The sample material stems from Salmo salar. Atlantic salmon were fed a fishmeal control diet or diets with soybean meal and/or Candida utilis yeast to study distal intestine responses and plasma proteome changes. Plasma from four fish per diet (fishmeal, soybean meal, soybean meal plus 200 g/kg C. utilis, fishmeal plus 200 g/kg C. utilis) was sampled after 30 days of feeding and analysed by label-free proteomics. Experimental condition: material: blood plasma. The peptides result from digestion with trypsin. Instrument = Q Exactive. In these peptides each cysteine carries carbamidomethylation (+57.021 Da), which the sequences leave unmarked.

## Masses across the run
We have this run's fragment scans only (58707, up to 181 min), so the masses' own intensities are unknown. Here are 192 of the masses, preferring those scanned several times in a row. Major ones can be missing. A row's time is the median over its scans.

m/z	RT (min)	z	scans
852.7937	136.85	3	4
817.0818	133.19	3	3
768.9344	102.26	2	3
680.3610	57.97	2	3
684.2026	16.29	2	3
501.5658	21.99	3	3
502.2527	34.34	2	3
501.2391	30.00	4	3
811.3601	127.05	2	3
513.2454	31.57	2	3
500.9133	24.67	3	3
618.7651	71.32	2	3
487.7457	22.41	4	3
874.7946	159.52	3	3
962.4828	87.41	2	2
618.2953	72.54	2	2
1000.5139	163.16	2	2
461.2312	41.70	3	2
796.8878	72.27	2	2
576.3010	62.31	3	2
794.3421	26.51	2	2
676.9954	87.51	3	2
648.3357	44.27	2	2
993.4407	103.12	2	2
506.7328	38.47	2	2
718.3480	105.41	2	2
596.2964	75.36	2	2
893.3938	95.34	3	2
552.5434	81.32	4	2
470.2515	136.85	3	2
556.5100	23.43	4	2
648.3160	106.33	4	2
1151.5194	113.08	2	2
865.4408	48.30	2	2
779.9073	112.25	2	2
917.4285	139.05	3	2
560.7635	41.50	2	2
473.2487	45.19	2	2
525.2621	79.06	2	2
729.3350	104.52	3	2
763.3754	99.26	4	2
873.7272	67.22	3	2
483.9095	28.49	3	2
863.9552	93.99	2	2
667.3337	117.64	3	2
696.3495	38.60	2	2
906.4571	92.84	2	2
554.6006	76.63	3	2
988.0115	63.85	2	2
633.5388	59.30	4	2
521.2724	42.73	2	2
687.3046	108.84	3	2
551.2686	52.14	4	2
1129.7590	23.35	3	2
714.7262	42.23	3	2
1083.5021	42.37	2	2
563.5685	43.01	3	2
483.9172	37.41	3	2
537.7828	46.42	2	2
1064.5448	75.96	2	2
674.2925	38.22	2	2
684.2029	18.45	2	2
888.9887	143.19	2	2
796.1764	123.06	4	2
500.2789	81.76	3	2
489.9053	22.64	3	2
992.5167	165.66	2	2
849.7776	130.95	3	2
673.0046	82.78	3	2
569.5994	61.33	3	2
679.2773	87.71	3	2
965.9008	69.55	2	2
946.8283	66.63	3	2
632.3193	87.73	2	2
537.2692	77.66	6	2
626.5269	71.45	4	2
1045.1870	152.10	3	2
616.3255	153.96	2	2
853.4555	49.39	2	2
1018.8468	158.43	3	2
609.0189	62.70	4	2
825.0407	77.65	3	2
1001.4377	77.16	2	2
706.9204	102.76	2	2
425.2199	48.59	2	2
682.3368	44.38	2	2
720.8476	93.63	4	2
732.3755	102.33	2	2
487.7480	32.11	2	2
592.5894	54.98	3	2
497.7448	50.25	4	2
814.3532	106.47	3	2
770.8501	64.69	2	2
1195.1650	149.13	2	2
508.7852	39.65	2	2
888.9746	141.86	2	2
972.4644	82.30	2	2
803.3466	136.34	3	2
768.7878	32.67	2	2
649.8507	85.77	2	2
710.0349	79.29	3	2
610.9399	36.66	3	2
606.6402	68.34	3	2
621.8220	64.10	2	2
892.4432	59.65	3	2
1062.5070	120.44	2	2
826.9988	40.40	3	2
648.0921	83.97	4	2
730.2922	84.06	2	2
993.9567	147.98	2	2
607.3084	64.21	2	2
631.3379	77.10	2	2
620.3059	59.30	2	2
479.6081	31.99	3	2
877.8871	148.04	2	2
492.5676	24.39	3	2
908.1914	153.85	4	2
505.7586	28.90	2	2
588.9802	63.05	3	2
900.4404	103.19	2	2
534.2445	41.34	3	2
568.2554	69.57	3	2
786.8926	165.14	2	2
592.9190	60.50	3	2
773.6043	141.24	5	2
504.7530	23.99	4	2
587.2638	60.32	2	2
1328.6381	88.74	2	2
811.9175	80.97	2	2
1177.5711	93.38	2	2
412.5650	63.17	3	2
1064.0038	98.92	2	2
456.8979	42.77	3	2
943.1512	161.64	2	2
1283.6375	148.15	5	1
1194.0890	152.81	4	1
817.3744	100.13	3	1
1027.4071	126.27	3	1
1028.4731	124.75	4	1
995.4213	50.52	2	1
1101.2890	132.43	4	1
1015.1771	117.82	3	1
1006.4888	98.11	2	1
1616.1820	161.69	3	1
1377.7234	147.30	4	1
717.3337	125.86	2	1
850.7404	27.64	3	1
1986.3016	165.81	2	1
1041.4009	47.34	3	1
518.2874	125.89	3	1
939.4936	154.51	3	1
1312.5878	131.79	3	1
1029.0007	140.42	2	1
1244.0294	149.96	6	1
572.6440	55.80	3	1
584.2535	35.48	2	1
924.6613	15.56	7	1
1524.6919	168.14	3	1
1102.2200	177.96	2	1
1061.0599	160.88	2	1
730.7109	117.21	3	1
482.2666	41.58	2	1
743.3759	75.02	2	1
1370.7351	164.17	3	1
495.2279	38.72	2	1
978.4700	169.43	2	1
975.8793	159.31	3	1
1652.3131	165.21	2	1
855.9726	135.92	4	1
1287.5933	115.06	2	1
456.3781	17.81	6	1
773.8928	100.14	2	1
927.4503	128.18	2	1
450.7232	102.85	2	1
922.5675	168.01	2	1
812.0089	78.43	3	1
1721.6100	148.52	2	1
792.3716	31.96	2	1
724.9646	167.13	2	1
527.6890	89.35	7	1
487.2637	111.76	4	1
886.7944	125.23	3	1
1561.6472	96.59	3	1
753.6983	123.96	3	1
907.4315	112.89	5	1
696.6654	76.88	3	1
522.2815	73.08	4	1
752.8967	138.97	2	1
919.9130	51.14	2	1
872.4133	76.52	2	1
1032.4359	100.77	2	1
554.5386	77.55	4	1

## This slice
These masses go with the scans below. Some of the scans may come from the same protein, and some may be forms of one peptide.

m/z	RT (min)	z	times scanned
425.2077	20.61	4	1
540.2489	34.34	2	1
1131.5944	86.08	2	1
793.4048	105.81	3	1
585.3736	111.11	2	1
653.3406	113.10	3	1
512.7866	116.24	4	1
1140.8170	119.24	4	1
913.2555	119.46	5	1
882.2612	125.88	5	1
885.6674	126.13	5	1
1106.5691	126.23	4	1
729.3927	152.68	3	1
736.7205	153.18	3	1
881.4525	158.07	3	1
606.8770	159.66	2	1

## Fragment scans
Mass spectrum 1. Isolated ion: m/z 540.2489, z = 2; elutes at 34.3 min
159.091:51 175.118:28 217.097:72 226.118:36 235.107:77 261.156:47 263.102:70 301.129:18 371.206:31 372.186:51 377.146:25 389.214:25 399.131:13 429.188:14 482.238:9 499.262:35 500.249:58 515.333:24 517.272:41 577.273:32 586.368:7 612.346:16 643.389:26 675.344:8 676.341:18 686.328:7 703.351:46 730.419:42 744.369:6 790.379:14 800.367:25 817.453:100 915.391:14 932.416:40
Assignment: FDNWQQNK
Certainty: 0.99
Peak assignments: 159.091 -> imm. W | 235.107 -> a2 | 261.156 -> y2 | 263.102 -> b2 | 301.129 -> internal NW | 371.206 -> y3-18 | 372.186 -> y3-17 | 377.146 -> b3 | 389.214 -> y3 | 429.188 -> internal NWQ | 499.262 -> y4-18 | 500.249 -> y4-17 | 517.272 -> y4 | 686.328 -> y5-17 | 703.351 -> y5 | 800.367 -> y6-17 | 932.416 -> y7

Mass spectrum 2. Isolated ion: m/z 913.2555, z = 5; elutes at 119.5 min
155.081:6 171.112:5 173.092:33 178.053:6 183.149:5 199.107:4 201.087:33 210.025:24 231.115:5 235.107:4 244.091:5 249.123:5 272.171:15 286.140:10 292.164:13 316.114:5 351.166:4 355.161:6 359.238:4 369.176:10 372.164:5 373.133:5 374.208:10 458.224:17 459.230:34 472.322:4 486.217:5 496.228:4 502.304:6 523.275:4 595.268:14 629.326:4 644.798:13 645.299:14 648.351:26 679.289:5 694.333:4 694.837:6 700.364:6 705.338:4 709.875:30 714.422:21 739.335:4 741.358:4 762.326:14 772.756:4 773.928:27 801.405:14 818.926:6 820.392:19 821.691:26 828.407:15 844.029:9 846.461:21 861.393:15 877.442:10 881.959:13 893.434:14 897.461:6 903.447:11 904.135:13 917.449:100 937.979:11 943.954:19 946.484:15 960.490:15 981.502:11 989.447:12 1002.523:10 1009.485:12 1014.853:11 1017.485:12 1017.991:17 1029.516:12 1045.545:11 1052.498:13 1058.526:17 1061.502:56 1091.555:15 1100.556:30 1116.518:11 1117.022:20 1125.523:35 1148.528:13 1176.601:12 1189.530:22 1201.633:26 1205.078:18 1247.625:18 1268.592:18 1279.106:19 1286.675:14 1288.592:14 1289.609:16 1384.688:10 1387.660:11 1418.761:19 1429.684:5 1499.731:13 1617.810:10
Assignment: AEFGGYHVAEQVVMVSFHSGYIFIQ(deam)TDKPLYKPGDTVLCR via the M+2 peak
Certainty: 0.45
Not ruled out: AEFGGYHVAEQVVMVSFHSGYIFIQTDKPLYKPGDTVLCR via the M+3 peak, probability 0.45
Peak assignments, taking the likeliest candidate: 155.081 -> internal PG | 171.112 -> internal VA | 173.092 -> a2 | 201.087 -> b2 | 231.115 -> internal VM | 235.107 -> internal SF | 292.164 -> internal YK | 372.164 -> internal SFH | 374.208 -> internal PLY | 459.230 -> y8(2+) | 502.304 -> internal KPLY | 523.275 -> y9(2+) | 595.268 -> b11(2+) | 644.798 -> b12(2+) | 645.299 -> b12(2+) iso1 | 648.351 -> y5 | 694.333 -> b13(2+) | 694.837 -> b13(2+) iso1 | 709.875 -> y12(2+) | 762.326 -> b7 | 773.928 -> y13(2+) | 820.392 -> y7 | 861.393 -> b8 | 881.959 -> y15(2+) | 917.449 -> y8 | 937.979 -> y16-17(2+) | 946.484 -> y16(2+) | 1014.853 -> y26(3+) | 1045.545 -> y9 | 1058.526 -> y27(3+) | 1091.555 -> y28(3+) | 1148.528 -> b21(2+) | 1189.530 -> b11 | 1205.078 -> b22(2+) | 1247.625 -> b33(3+) | 1286.675 -> y22(2+) | 1288.592 -> b12 | 1387.660 -> b13 | 1418.761 -> y12

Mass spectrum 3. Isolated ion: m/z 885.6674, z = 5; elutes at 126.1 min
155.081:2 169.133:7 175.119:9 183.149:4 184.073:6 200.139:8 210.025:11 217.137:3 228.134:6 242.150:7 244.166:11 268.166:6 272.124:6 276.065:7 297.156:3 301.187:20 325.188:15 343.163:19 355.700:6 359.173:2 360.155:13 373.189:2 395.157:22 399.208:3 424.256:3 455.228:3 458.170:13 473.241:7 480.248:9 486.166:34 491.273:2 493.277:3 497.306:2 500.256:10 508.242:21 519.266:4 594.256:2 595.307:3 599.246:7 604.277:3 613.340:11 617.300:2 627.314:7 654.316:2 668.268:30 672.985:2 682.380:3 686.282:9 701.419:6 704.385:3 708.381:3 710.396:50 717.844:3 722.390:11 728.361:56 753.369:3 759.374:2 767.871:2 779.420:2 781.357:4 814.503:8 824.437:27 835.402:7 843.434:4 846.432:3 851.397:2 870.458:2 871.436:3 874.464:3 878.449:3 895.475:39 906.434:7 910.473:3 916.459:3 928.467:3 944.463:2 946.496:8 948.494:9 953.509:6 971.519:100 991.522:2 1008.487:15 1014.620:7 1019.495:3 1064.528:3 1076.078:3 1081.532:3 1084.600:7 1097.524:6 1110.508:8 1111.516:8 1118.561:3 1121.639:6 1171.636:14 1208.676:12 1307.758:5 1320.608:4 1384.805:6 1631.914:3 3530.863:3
Assignment: YYKPGLPFDIM(ox)IQVGFQDGSPAHNVPVQVSLLANPITSHR via the M+2 peak
Certainty: 0.55
Not ruled out: YYKPGLPFDIM(ox)IQVGFQDGSPAHN(deam)VPVQVSLLANPITSHR via the M+1 peak, probability 0.25
Peak assignments, taking the likeliest candidate: 175.119 -> y1 | 268.166 -> internal PGL | 325.188 -> internal PVQ | 355.700 -> y6(2+) | 360.155 -> internal PFD | 399.208 -> y3 | 424.256 -> internal VPVQ | 455.228 -> b3 | 473.241 -> internal LPFD | 500.256 -> y4 | 519.266 -> internal PAHNV | 613.340 -> y5 | 627.314 -> internal PGLPFD | 710.396 -> y6 | 722.390 -> b6 | 824.437 -> y7 | 878.449 -> y8-17 | 895.475 -> y8 | 948.494 -> b8-18 | 991.522 -> y9-17 | 1081.532 -> b9 | 1121.639 -> y10 | 1208.676 -> y11 | 1631.914 -> y15

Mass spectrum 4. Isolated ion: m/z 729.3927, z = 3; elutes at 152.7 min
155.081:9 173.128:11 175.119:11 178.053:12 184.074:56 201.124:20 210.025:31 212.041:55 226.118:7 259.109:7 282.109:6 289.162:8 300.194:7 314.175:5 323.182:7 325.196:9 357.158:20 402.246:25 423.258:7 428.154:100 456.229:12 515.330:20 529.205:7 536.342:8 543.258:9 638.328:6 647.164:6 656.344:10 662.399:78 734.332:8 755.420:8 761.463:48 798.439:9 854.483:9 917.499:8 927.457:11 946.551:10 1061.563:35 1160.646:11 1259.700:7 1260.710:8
Assignment: GDPGAMVSLVVVDNAVFLLNR
Certainty: 0.99
Peak assignments: 175.119 -> y1 | 226.118 -> internal PGA | 289.162 -> y2 | 300.194 -> internal VSL | 357.158 -> internal PGAM | 402.246 -> y3 | 456.229 -> internal PGAMV | 515.330 -> y4 | 529.205 -> b6 | 543.258 -> internal PGAMVS | 662.399 -> y5 | 761.463 -> y6 | 927.457 -> b10 | 946.551 -> y8 | 1061.563 -> y9 | 1160.646 -> y10 | 1259.700 -> y11 | 1260.710 -> y11 iso1

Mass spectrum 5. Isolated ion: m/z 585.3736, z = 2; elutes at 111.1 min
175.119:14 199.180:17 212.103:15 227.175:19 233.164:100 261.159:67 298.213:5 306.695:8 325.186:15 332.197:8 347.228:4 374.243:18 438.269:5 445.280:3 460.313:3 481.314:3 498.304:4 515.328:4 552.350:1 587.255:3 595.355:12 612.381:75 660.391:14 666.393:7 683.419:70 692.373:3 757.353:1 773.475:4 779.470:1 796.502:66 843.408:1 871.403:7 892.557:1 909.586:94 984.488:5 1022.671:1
Assignment: FILLAPNILR
Certainty: 0.99
Peak assignments: 175.119 -> y1 | 199.180 -> internal IL-28 | 212.103 -> internal PN | 227.175 -> internal IL | 233.164 -> a2 | 261.159 -> b2 | 298.213 -> internal LLA | 306.695 -> y5(2+) | 325.186 -> internal PNI | 374.243 -> b3 | 438.269 -> internal PNIL | 498.304 -> y4-17 | 515.328 -> y4 | 595.355 -> y5-17 | 612.381 -> y5 | 666.393 -> y6-17 | 683.419 -> y6 | 779.470 -> y7-17 | 796.502 -> y7 | 892.557 -> y8-17 | 909.586 -> y8 | 1022.671 -> y9
Probably co-isolated: SQFHSLGNLIAELSLK/3 at m/z 586.32, with 347.228 -> y3 | 460.313 -> y4 | 587.255 -> b5 | 660.391 -> y6 | 773.475 -> y7 | 871.403 -> b8 | 984.488 -> b9

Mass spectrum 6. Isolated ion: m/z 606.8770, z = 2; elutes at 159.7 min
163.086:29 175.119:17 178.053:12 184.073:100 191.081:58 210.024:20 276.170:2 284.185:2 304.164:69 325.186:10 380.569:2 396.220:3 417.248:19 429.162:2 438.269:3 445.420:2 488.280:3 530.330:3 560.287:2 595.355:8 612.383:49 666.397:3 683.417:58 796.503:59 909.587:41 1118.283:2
Relative to scan 5, the neutral mass is about 43.01 Da heavier. The peaks in common include that scan's y1, y5, y6, y7 and y8. Moved by the same mass: that scan's b2 to 304.164, b3 to 417.248.
Assignment: (carb)-FILLAPNILR
Certainty: 0.90
Peak assignments: 163.086 -> a1 | 175.119 -> y1 | 191.081 -> b1 | 276.170 -> a2 | 304.164 -> b2 | 325.186 -> internal PNI | 417.248 -> b3 | 438.269 -> internal PNIL | 530.330 -> b4 | 595.355 -> y5-17 | 612.383 -> y5 | 666.397 -> y6-17 | 683.417 -> y6 | 796.503 -> y7 | 909.587 -> y8

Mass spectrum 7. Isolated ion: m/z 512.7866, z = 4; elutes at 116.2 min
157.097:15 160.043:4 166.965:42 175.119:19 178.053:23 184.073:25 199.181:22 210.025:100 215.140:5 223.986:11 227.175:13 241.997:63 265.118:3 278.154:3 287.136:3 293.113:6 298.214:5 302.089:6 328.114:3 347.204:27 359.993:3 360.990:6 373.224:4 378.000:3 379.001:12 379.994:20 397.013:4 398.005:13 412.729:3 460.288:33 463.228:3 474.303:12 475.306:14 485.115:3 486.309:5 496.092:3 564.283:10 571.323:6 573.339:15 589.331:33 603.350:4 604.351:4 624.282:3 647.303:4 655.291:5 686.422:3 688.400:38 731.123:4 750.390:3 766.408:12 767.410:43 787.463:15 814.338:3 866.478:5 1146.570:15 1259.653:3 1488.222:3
Assignment: KPFLSLDDTELVVEITAR via the M+2 peak
Certainty: 0.99
Peak assignments: 175.119 -> y1 | 347.204 -> y3 | 373.224 -> b3 | 460.288 -> y4 | 486.309 -> b4 | 571.323 -> y5-18 | 573.339 -> b5 | 589.331 -> y5 | 686.422 -> b6 | 688.400 -> y6 | 787.463 -> y7 | 1146.570 -> b10 | 1259.653 -> b11

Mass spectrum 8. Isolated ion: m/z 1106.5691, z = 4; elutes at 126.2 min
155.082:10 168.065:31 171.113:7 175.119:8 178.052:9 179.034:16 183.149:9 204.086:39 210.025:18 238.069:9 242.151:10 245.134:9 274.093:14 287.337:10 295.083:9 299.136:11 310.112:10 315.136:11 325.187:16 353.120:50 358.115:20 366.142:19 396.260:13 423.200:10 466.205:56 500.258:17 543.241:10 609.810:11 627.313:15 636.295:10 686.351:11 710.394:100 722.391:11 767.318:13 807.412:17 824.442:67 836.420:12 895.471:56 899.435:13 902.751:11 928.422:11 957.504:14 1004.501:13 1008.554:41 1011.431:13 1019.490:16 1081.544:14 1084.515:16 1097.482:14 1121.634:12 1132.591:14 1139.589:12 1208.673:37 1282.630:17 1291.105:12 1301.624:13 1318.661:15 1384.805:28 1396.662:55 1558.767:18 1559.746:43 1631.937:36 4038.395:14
Assignment: YYKPGLPFDIM(ox)IQVGFQDGSPAHN(deam)VPVQVSLLANPITSHR
Certainty: 0.40
Not ruled out: YYKPGLPFDIM(ox)IQ(deam)VGFQDGSPAHNVPVQVSLLANPITSHR, probability 0.25; YYKPGLPFDIM(ox)IQVGFQ(deam)DGSPAHNVPVQVSLLANPITSHR, probability 0.20
Peak assignments, taking the likeliest candidate: 155.082 -> internal PG | 171.113 -> internal GL | 175.119 -> y1 | 242.151 -> internal IQ | 299.136 -> a2 | 325.187 -> internal PVQ | 396.260 -> internal KPGL | 423.200 -> internal AHN(deam)V | 500.258 -> y4 | 627.313 -> internal PGLPFD | 710.394 -> y6 | 722.391 -> b6 | 807.412 -> y7-17 | 824.442 -> y7 | 895.471 -> y8 | 1008.554 -> y9 | 1081.544 -> b9 | 1084.515 -> b19-18(2+) | 1121.634 -> y10 | 1139.589 -> y22-17(2+) | 1208.673 -> y11 | 1396.662 -> b25(2+) | 1558.767 -> b28(2+) | 1631.937 -> y15

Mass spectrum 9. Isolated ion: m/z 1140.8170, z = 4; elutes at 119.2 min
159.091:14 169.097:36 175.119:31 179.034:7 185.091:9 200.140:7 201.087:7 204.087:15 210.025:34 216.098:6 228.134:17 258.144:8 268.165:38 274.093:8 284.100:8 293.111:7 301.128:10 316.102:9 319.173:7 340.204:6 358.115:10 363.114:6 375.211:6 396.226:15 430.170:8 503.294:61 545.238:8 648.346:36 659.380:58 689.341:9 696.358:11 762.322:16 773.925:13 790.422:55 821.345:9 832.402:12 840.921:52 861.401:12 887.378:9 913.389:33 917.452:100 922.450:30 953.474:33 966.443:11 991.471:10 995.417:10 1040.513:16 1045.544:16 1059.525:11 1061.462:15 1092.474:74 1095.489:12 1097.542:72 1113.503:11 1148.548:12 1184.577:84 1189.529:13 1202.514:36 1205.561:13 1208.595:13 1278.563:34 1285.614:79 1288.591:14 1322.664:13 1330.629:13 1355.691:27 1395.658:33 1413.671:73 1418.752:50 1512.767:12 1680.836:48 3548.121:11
Assignment: AEFGGYHVAEQVVMVSFHSGYIFIQTDKPLYKPGDTVLCR via the M+1 peak
Certainty: 0.85
Not ruled out: AEFGGYHVAEQVVMVSFHSGYIFIQ(deam)TDKPLYKPGDTVLCR, probability 0.05
Peak assignments, taking the likeliest candidate: 175.119 -> y1 | 201.087 -> b2 | 648.346 -> y5 | 762.322 -> b7 | 773.925 -> y13(2+) | 861.401 -> b8 | 917.452 -> y8 | 1045.544 -> y9 | 1061.462 -> b10 | 1148.548 -> b21(2+) | 1189.529 -> b11 | 1208.595 -> y10 | 1288.591 -> b12 | 1418.752 -> y12 | 1512.767 -> y26-17(2+)

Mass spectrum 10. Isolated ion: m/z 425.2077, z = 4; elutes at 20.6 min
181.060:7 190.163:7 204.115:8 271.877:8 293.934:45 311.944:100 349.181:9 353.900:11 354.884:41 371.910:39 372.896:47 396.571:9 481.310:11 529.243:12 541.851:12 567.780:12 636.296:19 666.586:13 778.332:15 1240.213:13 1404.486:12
Assignment: LPSEHLDKGNEESSR
Certainty: 0.90
Peak assignments: 349.181 -> y3 | 567.780 -> y10(2+) | 636.296 -> y11(2+) | 778.332 -> y7

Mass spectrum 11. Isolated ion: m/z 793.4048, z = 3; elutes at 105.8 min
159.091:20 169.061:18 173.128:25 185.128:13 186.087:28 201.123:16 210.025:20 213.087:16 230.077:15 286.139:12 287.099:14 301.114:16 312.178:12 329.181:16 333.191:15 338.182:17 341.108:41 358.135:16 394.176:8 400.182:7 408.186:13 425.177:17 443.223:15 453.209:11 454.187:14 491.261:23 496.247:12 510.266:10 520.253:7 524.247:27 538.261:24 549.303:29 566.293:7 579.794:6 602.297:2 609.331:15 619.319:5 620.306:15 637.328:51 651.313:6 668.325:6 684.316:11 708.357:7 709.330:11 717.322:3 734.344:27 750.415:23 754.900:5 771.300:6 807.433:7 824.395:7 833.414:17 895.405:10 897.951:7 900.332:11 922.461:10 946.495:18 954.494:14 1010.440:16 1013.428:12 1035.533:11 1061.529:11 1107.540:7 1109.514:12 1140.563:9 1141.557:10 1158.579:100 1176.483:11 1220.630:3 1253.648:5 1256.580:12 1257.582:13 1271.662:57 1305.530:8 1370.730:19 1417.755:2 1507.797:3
Assignment: ANN(deam)GIIADTHVLPDIVNEGTWK
Certainty: 0.98
Peak assignments: 159.091 -> imm. W | 169.061 -> b2-17 | 185.128 -> internal IA | 186.087 -> b2 | 213.087 -> internal PD | 230.077 -> internal NN(deam) | 286.139 -> internal N(deam)GI | 287.099 -> internal NN(deam)G | 301.114 -> b3 | 333.191 -> y2 | 338.182 -> internal THV | 341.108 -> b4-17 | 358.135 -> b4 | 400.182 -> internal NN(deam)GI | 425.177 -> internal ADTH | 453.209 -> b5-18 | 454.187 -> b5-17 | 491.261 -> y4 | 566.293 -> b6-18 | 579.794 -> y10(2+) | 602.297 -> y5-18 | 620.306 -> y5 | 637.328 -> b7-18 | 668.325 -> internal PDIVNE | 717.322 -> y6-17 | 734.344 -> y6 | 833.414 -> y7 | 897.951 -> y16(2+) | 946.495 -> y8 | 954.494 -> y17(2+) | 1061.529 -> y9 | 1107.540 -> b11 | 1140.563 -> y10-18 | 1141.557 -> y10-17 | 1158.579 -> y10 | 1220.630 -> b12 | 1253.648 -> y11-18 | 1271.662 -> y11 | 1370.730 -> y12 | 1507.797 -> y13

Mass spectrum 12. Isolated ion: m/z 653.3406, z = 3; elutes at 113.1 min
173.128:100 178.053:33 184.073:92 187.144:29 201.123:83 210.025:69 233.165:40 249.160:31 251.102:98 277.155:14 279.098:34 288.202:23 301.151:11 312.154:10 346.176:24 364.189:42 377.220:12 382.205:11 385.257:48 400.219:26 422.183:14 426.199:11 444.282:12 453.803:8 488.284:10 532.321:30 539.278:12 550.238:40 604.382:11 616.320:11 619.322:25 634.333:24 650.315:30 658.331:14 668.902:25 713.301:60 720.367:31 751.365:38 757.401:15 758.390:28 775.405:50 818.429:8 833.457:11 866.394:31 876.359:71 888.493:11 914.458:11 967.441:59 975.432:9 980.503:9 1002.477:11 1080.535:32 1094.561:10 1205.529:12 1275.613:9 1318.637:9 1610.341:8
Assignment: (pyro)-QVTNLQQGTATLTMAEIR
Certainty: 0.90
Peak assignments: 288.202 -> y2 | 312.154 -> b3 | 400.219 -> y3-17 | 426.199 -> b4 | 488.284 -> y4 | 539.278 -> b5 | 619.322 -> y5 | 650.315 -> b6-17 | 720.367 -> y6 | 758.390 -> y14-17(2+) | 833.457 -> y7

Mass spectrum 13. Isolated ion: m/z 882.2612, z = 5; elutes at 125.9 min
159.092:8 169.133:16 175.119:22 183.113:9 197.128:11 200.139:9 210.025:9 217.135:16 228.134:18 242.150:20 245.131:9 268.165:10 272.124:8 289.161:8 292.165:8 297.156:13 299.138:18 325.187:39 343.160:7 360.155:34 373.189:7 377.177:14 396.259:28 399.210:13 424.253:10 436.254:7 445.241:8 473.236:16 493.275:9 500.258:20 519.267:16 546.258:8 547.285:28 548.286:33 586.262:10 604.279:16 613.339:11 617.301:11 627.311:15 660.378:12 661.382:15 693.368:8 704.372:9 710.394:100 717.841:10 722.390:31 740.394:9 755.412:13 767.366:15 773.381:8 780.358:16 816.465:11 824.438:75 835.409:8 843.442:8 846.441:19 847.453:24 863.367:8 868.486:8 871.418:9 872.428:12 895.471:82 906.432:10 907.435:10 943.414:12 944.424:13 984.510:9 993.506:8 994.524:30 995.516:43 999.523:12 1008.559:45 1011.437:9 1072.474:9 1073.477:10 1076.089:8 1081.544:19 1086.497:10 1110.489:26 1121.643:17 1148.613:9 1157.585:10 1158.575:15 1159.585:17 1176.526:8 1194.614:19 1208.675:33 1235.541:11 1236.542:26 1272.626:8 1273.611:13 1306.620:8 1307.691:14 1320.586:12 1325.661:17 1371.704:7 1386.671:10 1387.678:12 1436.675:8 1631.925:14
Assignment: YYKPGLPFDIMIQVGFQDGSPAHN(deam)VPVQVSLLANPITSHR
Certainty: 0.75
Not ruled out: YYKPGLPFDIMIQVGFQDGSPAHNVPVQVSLLANPITSHR via the M+1 peak, probability 0.15
Peak assignments, taking the likeliest candidate: 175.119 -> y1 | 268.165 -> internal PGL | 299.138 -> a2 | 325.187 -> internal PVQ | 360.155 -> internal PFD | 373.189 -> internal MIQ | 396.259 -> internal KPGL | 399.210 -> y3 | 424.253 -> internal VPVQ | 473.236 -> internal LPFD | 500.258 -> y4 | 604.279 -> internal PFDIM | 613.339 -> y5 | 617.301 -> internal PAHN(deam)VP | 627.311 -> internal PGLPFD | 693.368 -> y6-17 | 704.372 -> b6-18 | 710.394 -> y6 | 722.390 -> b6 | 816.465 -> y15(2+) | 824.438 -> y7 | 895.471 -> y8 | 999.523 -> b17(2+) | 1008.559 -> y9 | 1076.089 -> y20(2+) | 1081.544 -> b9 | 1121.643 -> y10 | 1194.614 -> b10 | 1208.675 -> y11 | 1272.626 -> b23-18(2+) | 1325.661 -> b11 | 1371.704 -> y26(2+) | 1631.925 -> y15

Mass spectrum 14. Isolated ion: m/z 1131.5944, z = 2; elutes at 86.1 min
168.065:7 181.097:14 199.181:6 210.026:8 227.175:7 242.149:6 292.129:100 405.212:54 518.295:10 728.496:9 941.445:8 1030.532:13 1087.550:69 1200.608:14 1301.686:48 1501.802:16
Assignment: YQLLQDTVTLGPANSYHTLK
Certainty: 0.90
Peak assignments: 199.181 -> internal LL-28 | 227.175 -> internal LL | 242.149 -> internal QL | 292.129 -> b2 | 405.212 -> b3 | 518.295 -> b4 | 1030.532 -> y9 | 1087.550 -> y10 | 1301.686 -> y12 | 1501.802 -> y14

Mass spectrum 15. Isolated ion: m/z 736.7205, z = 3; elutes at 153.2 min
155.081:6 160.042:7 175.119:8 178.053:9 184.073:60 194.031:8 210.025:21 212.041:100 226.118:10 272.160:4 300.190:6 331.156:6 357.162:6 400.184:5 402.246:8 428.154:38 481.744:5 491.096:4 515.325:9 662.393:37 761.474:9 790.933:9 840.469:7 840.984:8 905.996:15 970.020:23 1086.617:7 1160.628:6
Assignment: GDPGAMVSLVVVDNAVFLLNR, carrying a sodium ion in place of a proton (+21.982 Da) at an undetermined site
Certainty: 0.40
Peak assignments: 175.119 -> y1 | 226.118 -> internal PGA | 300.190 -> internal VSL | 402.246 -> y3 | 515.325 -> y4 | 662.393 -> y5 | 761.474 -> y6 | 790.933 -> y14(2+) | 840.469 -> y15(2+) | 905.996 -> y16(2+) | 970.020 -> y18(2+)

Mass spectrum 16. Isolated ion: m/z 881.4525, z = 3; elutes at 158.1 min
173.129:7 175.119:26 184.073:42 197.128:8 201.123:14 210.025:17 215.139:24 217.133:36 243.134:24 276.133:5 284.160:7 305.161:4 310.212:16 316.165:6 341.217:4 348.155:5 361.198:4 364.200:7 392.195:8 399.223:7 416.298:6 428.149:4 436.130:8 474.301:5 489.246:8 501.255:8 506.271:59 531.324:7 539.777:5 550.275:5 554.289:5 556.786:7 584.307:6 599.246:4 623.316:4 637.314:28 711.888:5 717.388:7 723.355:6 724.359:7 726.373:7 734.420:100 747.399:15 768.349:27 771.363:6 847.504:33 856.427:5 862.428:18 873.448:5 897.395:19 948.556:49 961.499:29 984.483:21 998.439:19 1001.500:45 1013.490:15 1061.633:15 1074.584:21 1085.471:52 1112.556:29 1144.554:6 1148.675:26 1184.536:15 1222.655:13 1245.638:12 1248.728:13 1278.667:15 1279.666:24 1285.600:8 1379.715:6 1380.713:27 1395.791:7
Assignment: LEVGGQDVTNVLLTVSTEM(ox)MPSFR via the M+3 peak
Certainty: 0.85
Peak assignments: 175.119 -> y1 | 215.139 -> a2 | 243.134 -> b2 | 305.161 -> y2-17 | 392.195 -> y3-17 | 399.223 -> b4 | 489.246 -> y4-17 | 506.271 -> y4 | 584.307 -> b6 | 637.314 -> y5 | 862.428 -> y15-17(2+) | 1013.490 -> b10 | 1112.556 -> b11

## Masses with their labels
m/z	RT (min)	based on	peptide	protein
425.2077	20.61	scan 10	LPSEHLDKGNEESSR	Venom factor isoform X1 (A0ABM3DZ83)
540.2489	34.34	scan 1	FDNWQQNK	Venom factor isoform X1 (A0ABM3DZ83)
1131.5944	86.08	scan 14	YQLLQDTVTLGPANSYHTLK	Venom factor isoform X1 (A0ABM3DZ83)
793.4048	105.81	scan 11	ANN(deam)GIIADTHVLPDIVNEGTWK	Venom factor isoform X1 (A0ABM3DZ83)
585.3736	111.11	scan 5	FILLAPNILR	Venom factor isoform X1 (A0ABM3DZ83)
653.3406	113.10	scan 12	(pyro)-QVTNLQQGTATLTMAEIR	Venom factor isoform X1 (A0ABM3DZ83)
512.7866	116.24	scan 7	KPFLSLDDTELVVEITAR via the M+2 peak	Venom factor isoform X1 (A0ABM3DZ83)
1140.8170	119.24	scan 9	AEFGGYHVAEQVVMVSFHSGYIFIQTDKPLYKPGDTVLCR via the M+1 peak	Venom factor isoform X1 (A0ABM3DZ83)
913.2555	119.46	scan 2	AEFGGYHVAEQVVMVSFHSGYIFIQ(deam)TDKPLYKPGDTVLCR via the M+2 peak (uncertain)	Venom factor isoform X1 (A0ABM3DZ83)
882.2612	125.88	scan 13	YYKPGLPFDIMIQVGFQDGSPAHN(deam)VPVQVSLLANPITSHR (uncertain)	Venom factor isoform X1 (A0ABM3DZ83)
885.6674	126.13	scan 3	YYKPGLPFDIM(ox)IQVGFQDGSPAHNVPVQVSLLANPITSHR via the M+2 peak (uncertain)	Venom factor isoform X1 (A0ABM3DZ83), if the peptide is right
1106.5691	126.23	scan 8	YYKPGLPFDIM(ox)IQVGFQDGSPAHN(deam)VPVQVSLLANPITSHR (uncertain)	Venom factor isoform X1 (A0ABM3DZ83)
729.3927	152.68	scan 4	GDPGAMVSLVVVDNAVFLLNR	Venom factor isoform X1 (A0ABM3DZ83)
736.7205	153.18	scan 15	GDPGAMVSLVVVDNAVFLLNR and a sodium ion in place of a proton (+21.982 Da), position not fixed by the fragments (only a guess)	Venom factor isoform X1 (A0ABM3DZ83), if the peptide is right
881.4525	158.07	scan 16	LEVGGQDVTNVLLTVSTEM(ox)MPSFR via the M+3 peak	Venom factor isoform X1 (A0ABM3DZ83)
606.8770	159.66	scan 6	(carb)-FILLAPNILR	Venom factor isoform X1 (A0ABM3DZ83)

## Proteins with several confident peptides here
- Scans 1, 2, 4, 5, 6, 7, 8, 9, 10, 11, 12, 13, 14 and 16: 11 peptides of Venom factor isoform X1 (LOC106592053, A0ABM3DZ83). These scans cover residues 68-77, 109-128, 132-146, 154-193, 228-249, 254-261, 284-301, 332-349, 402-441, 545-568 and 625-645 of its 1774 residues. Scans 3 and 15 may belong here too.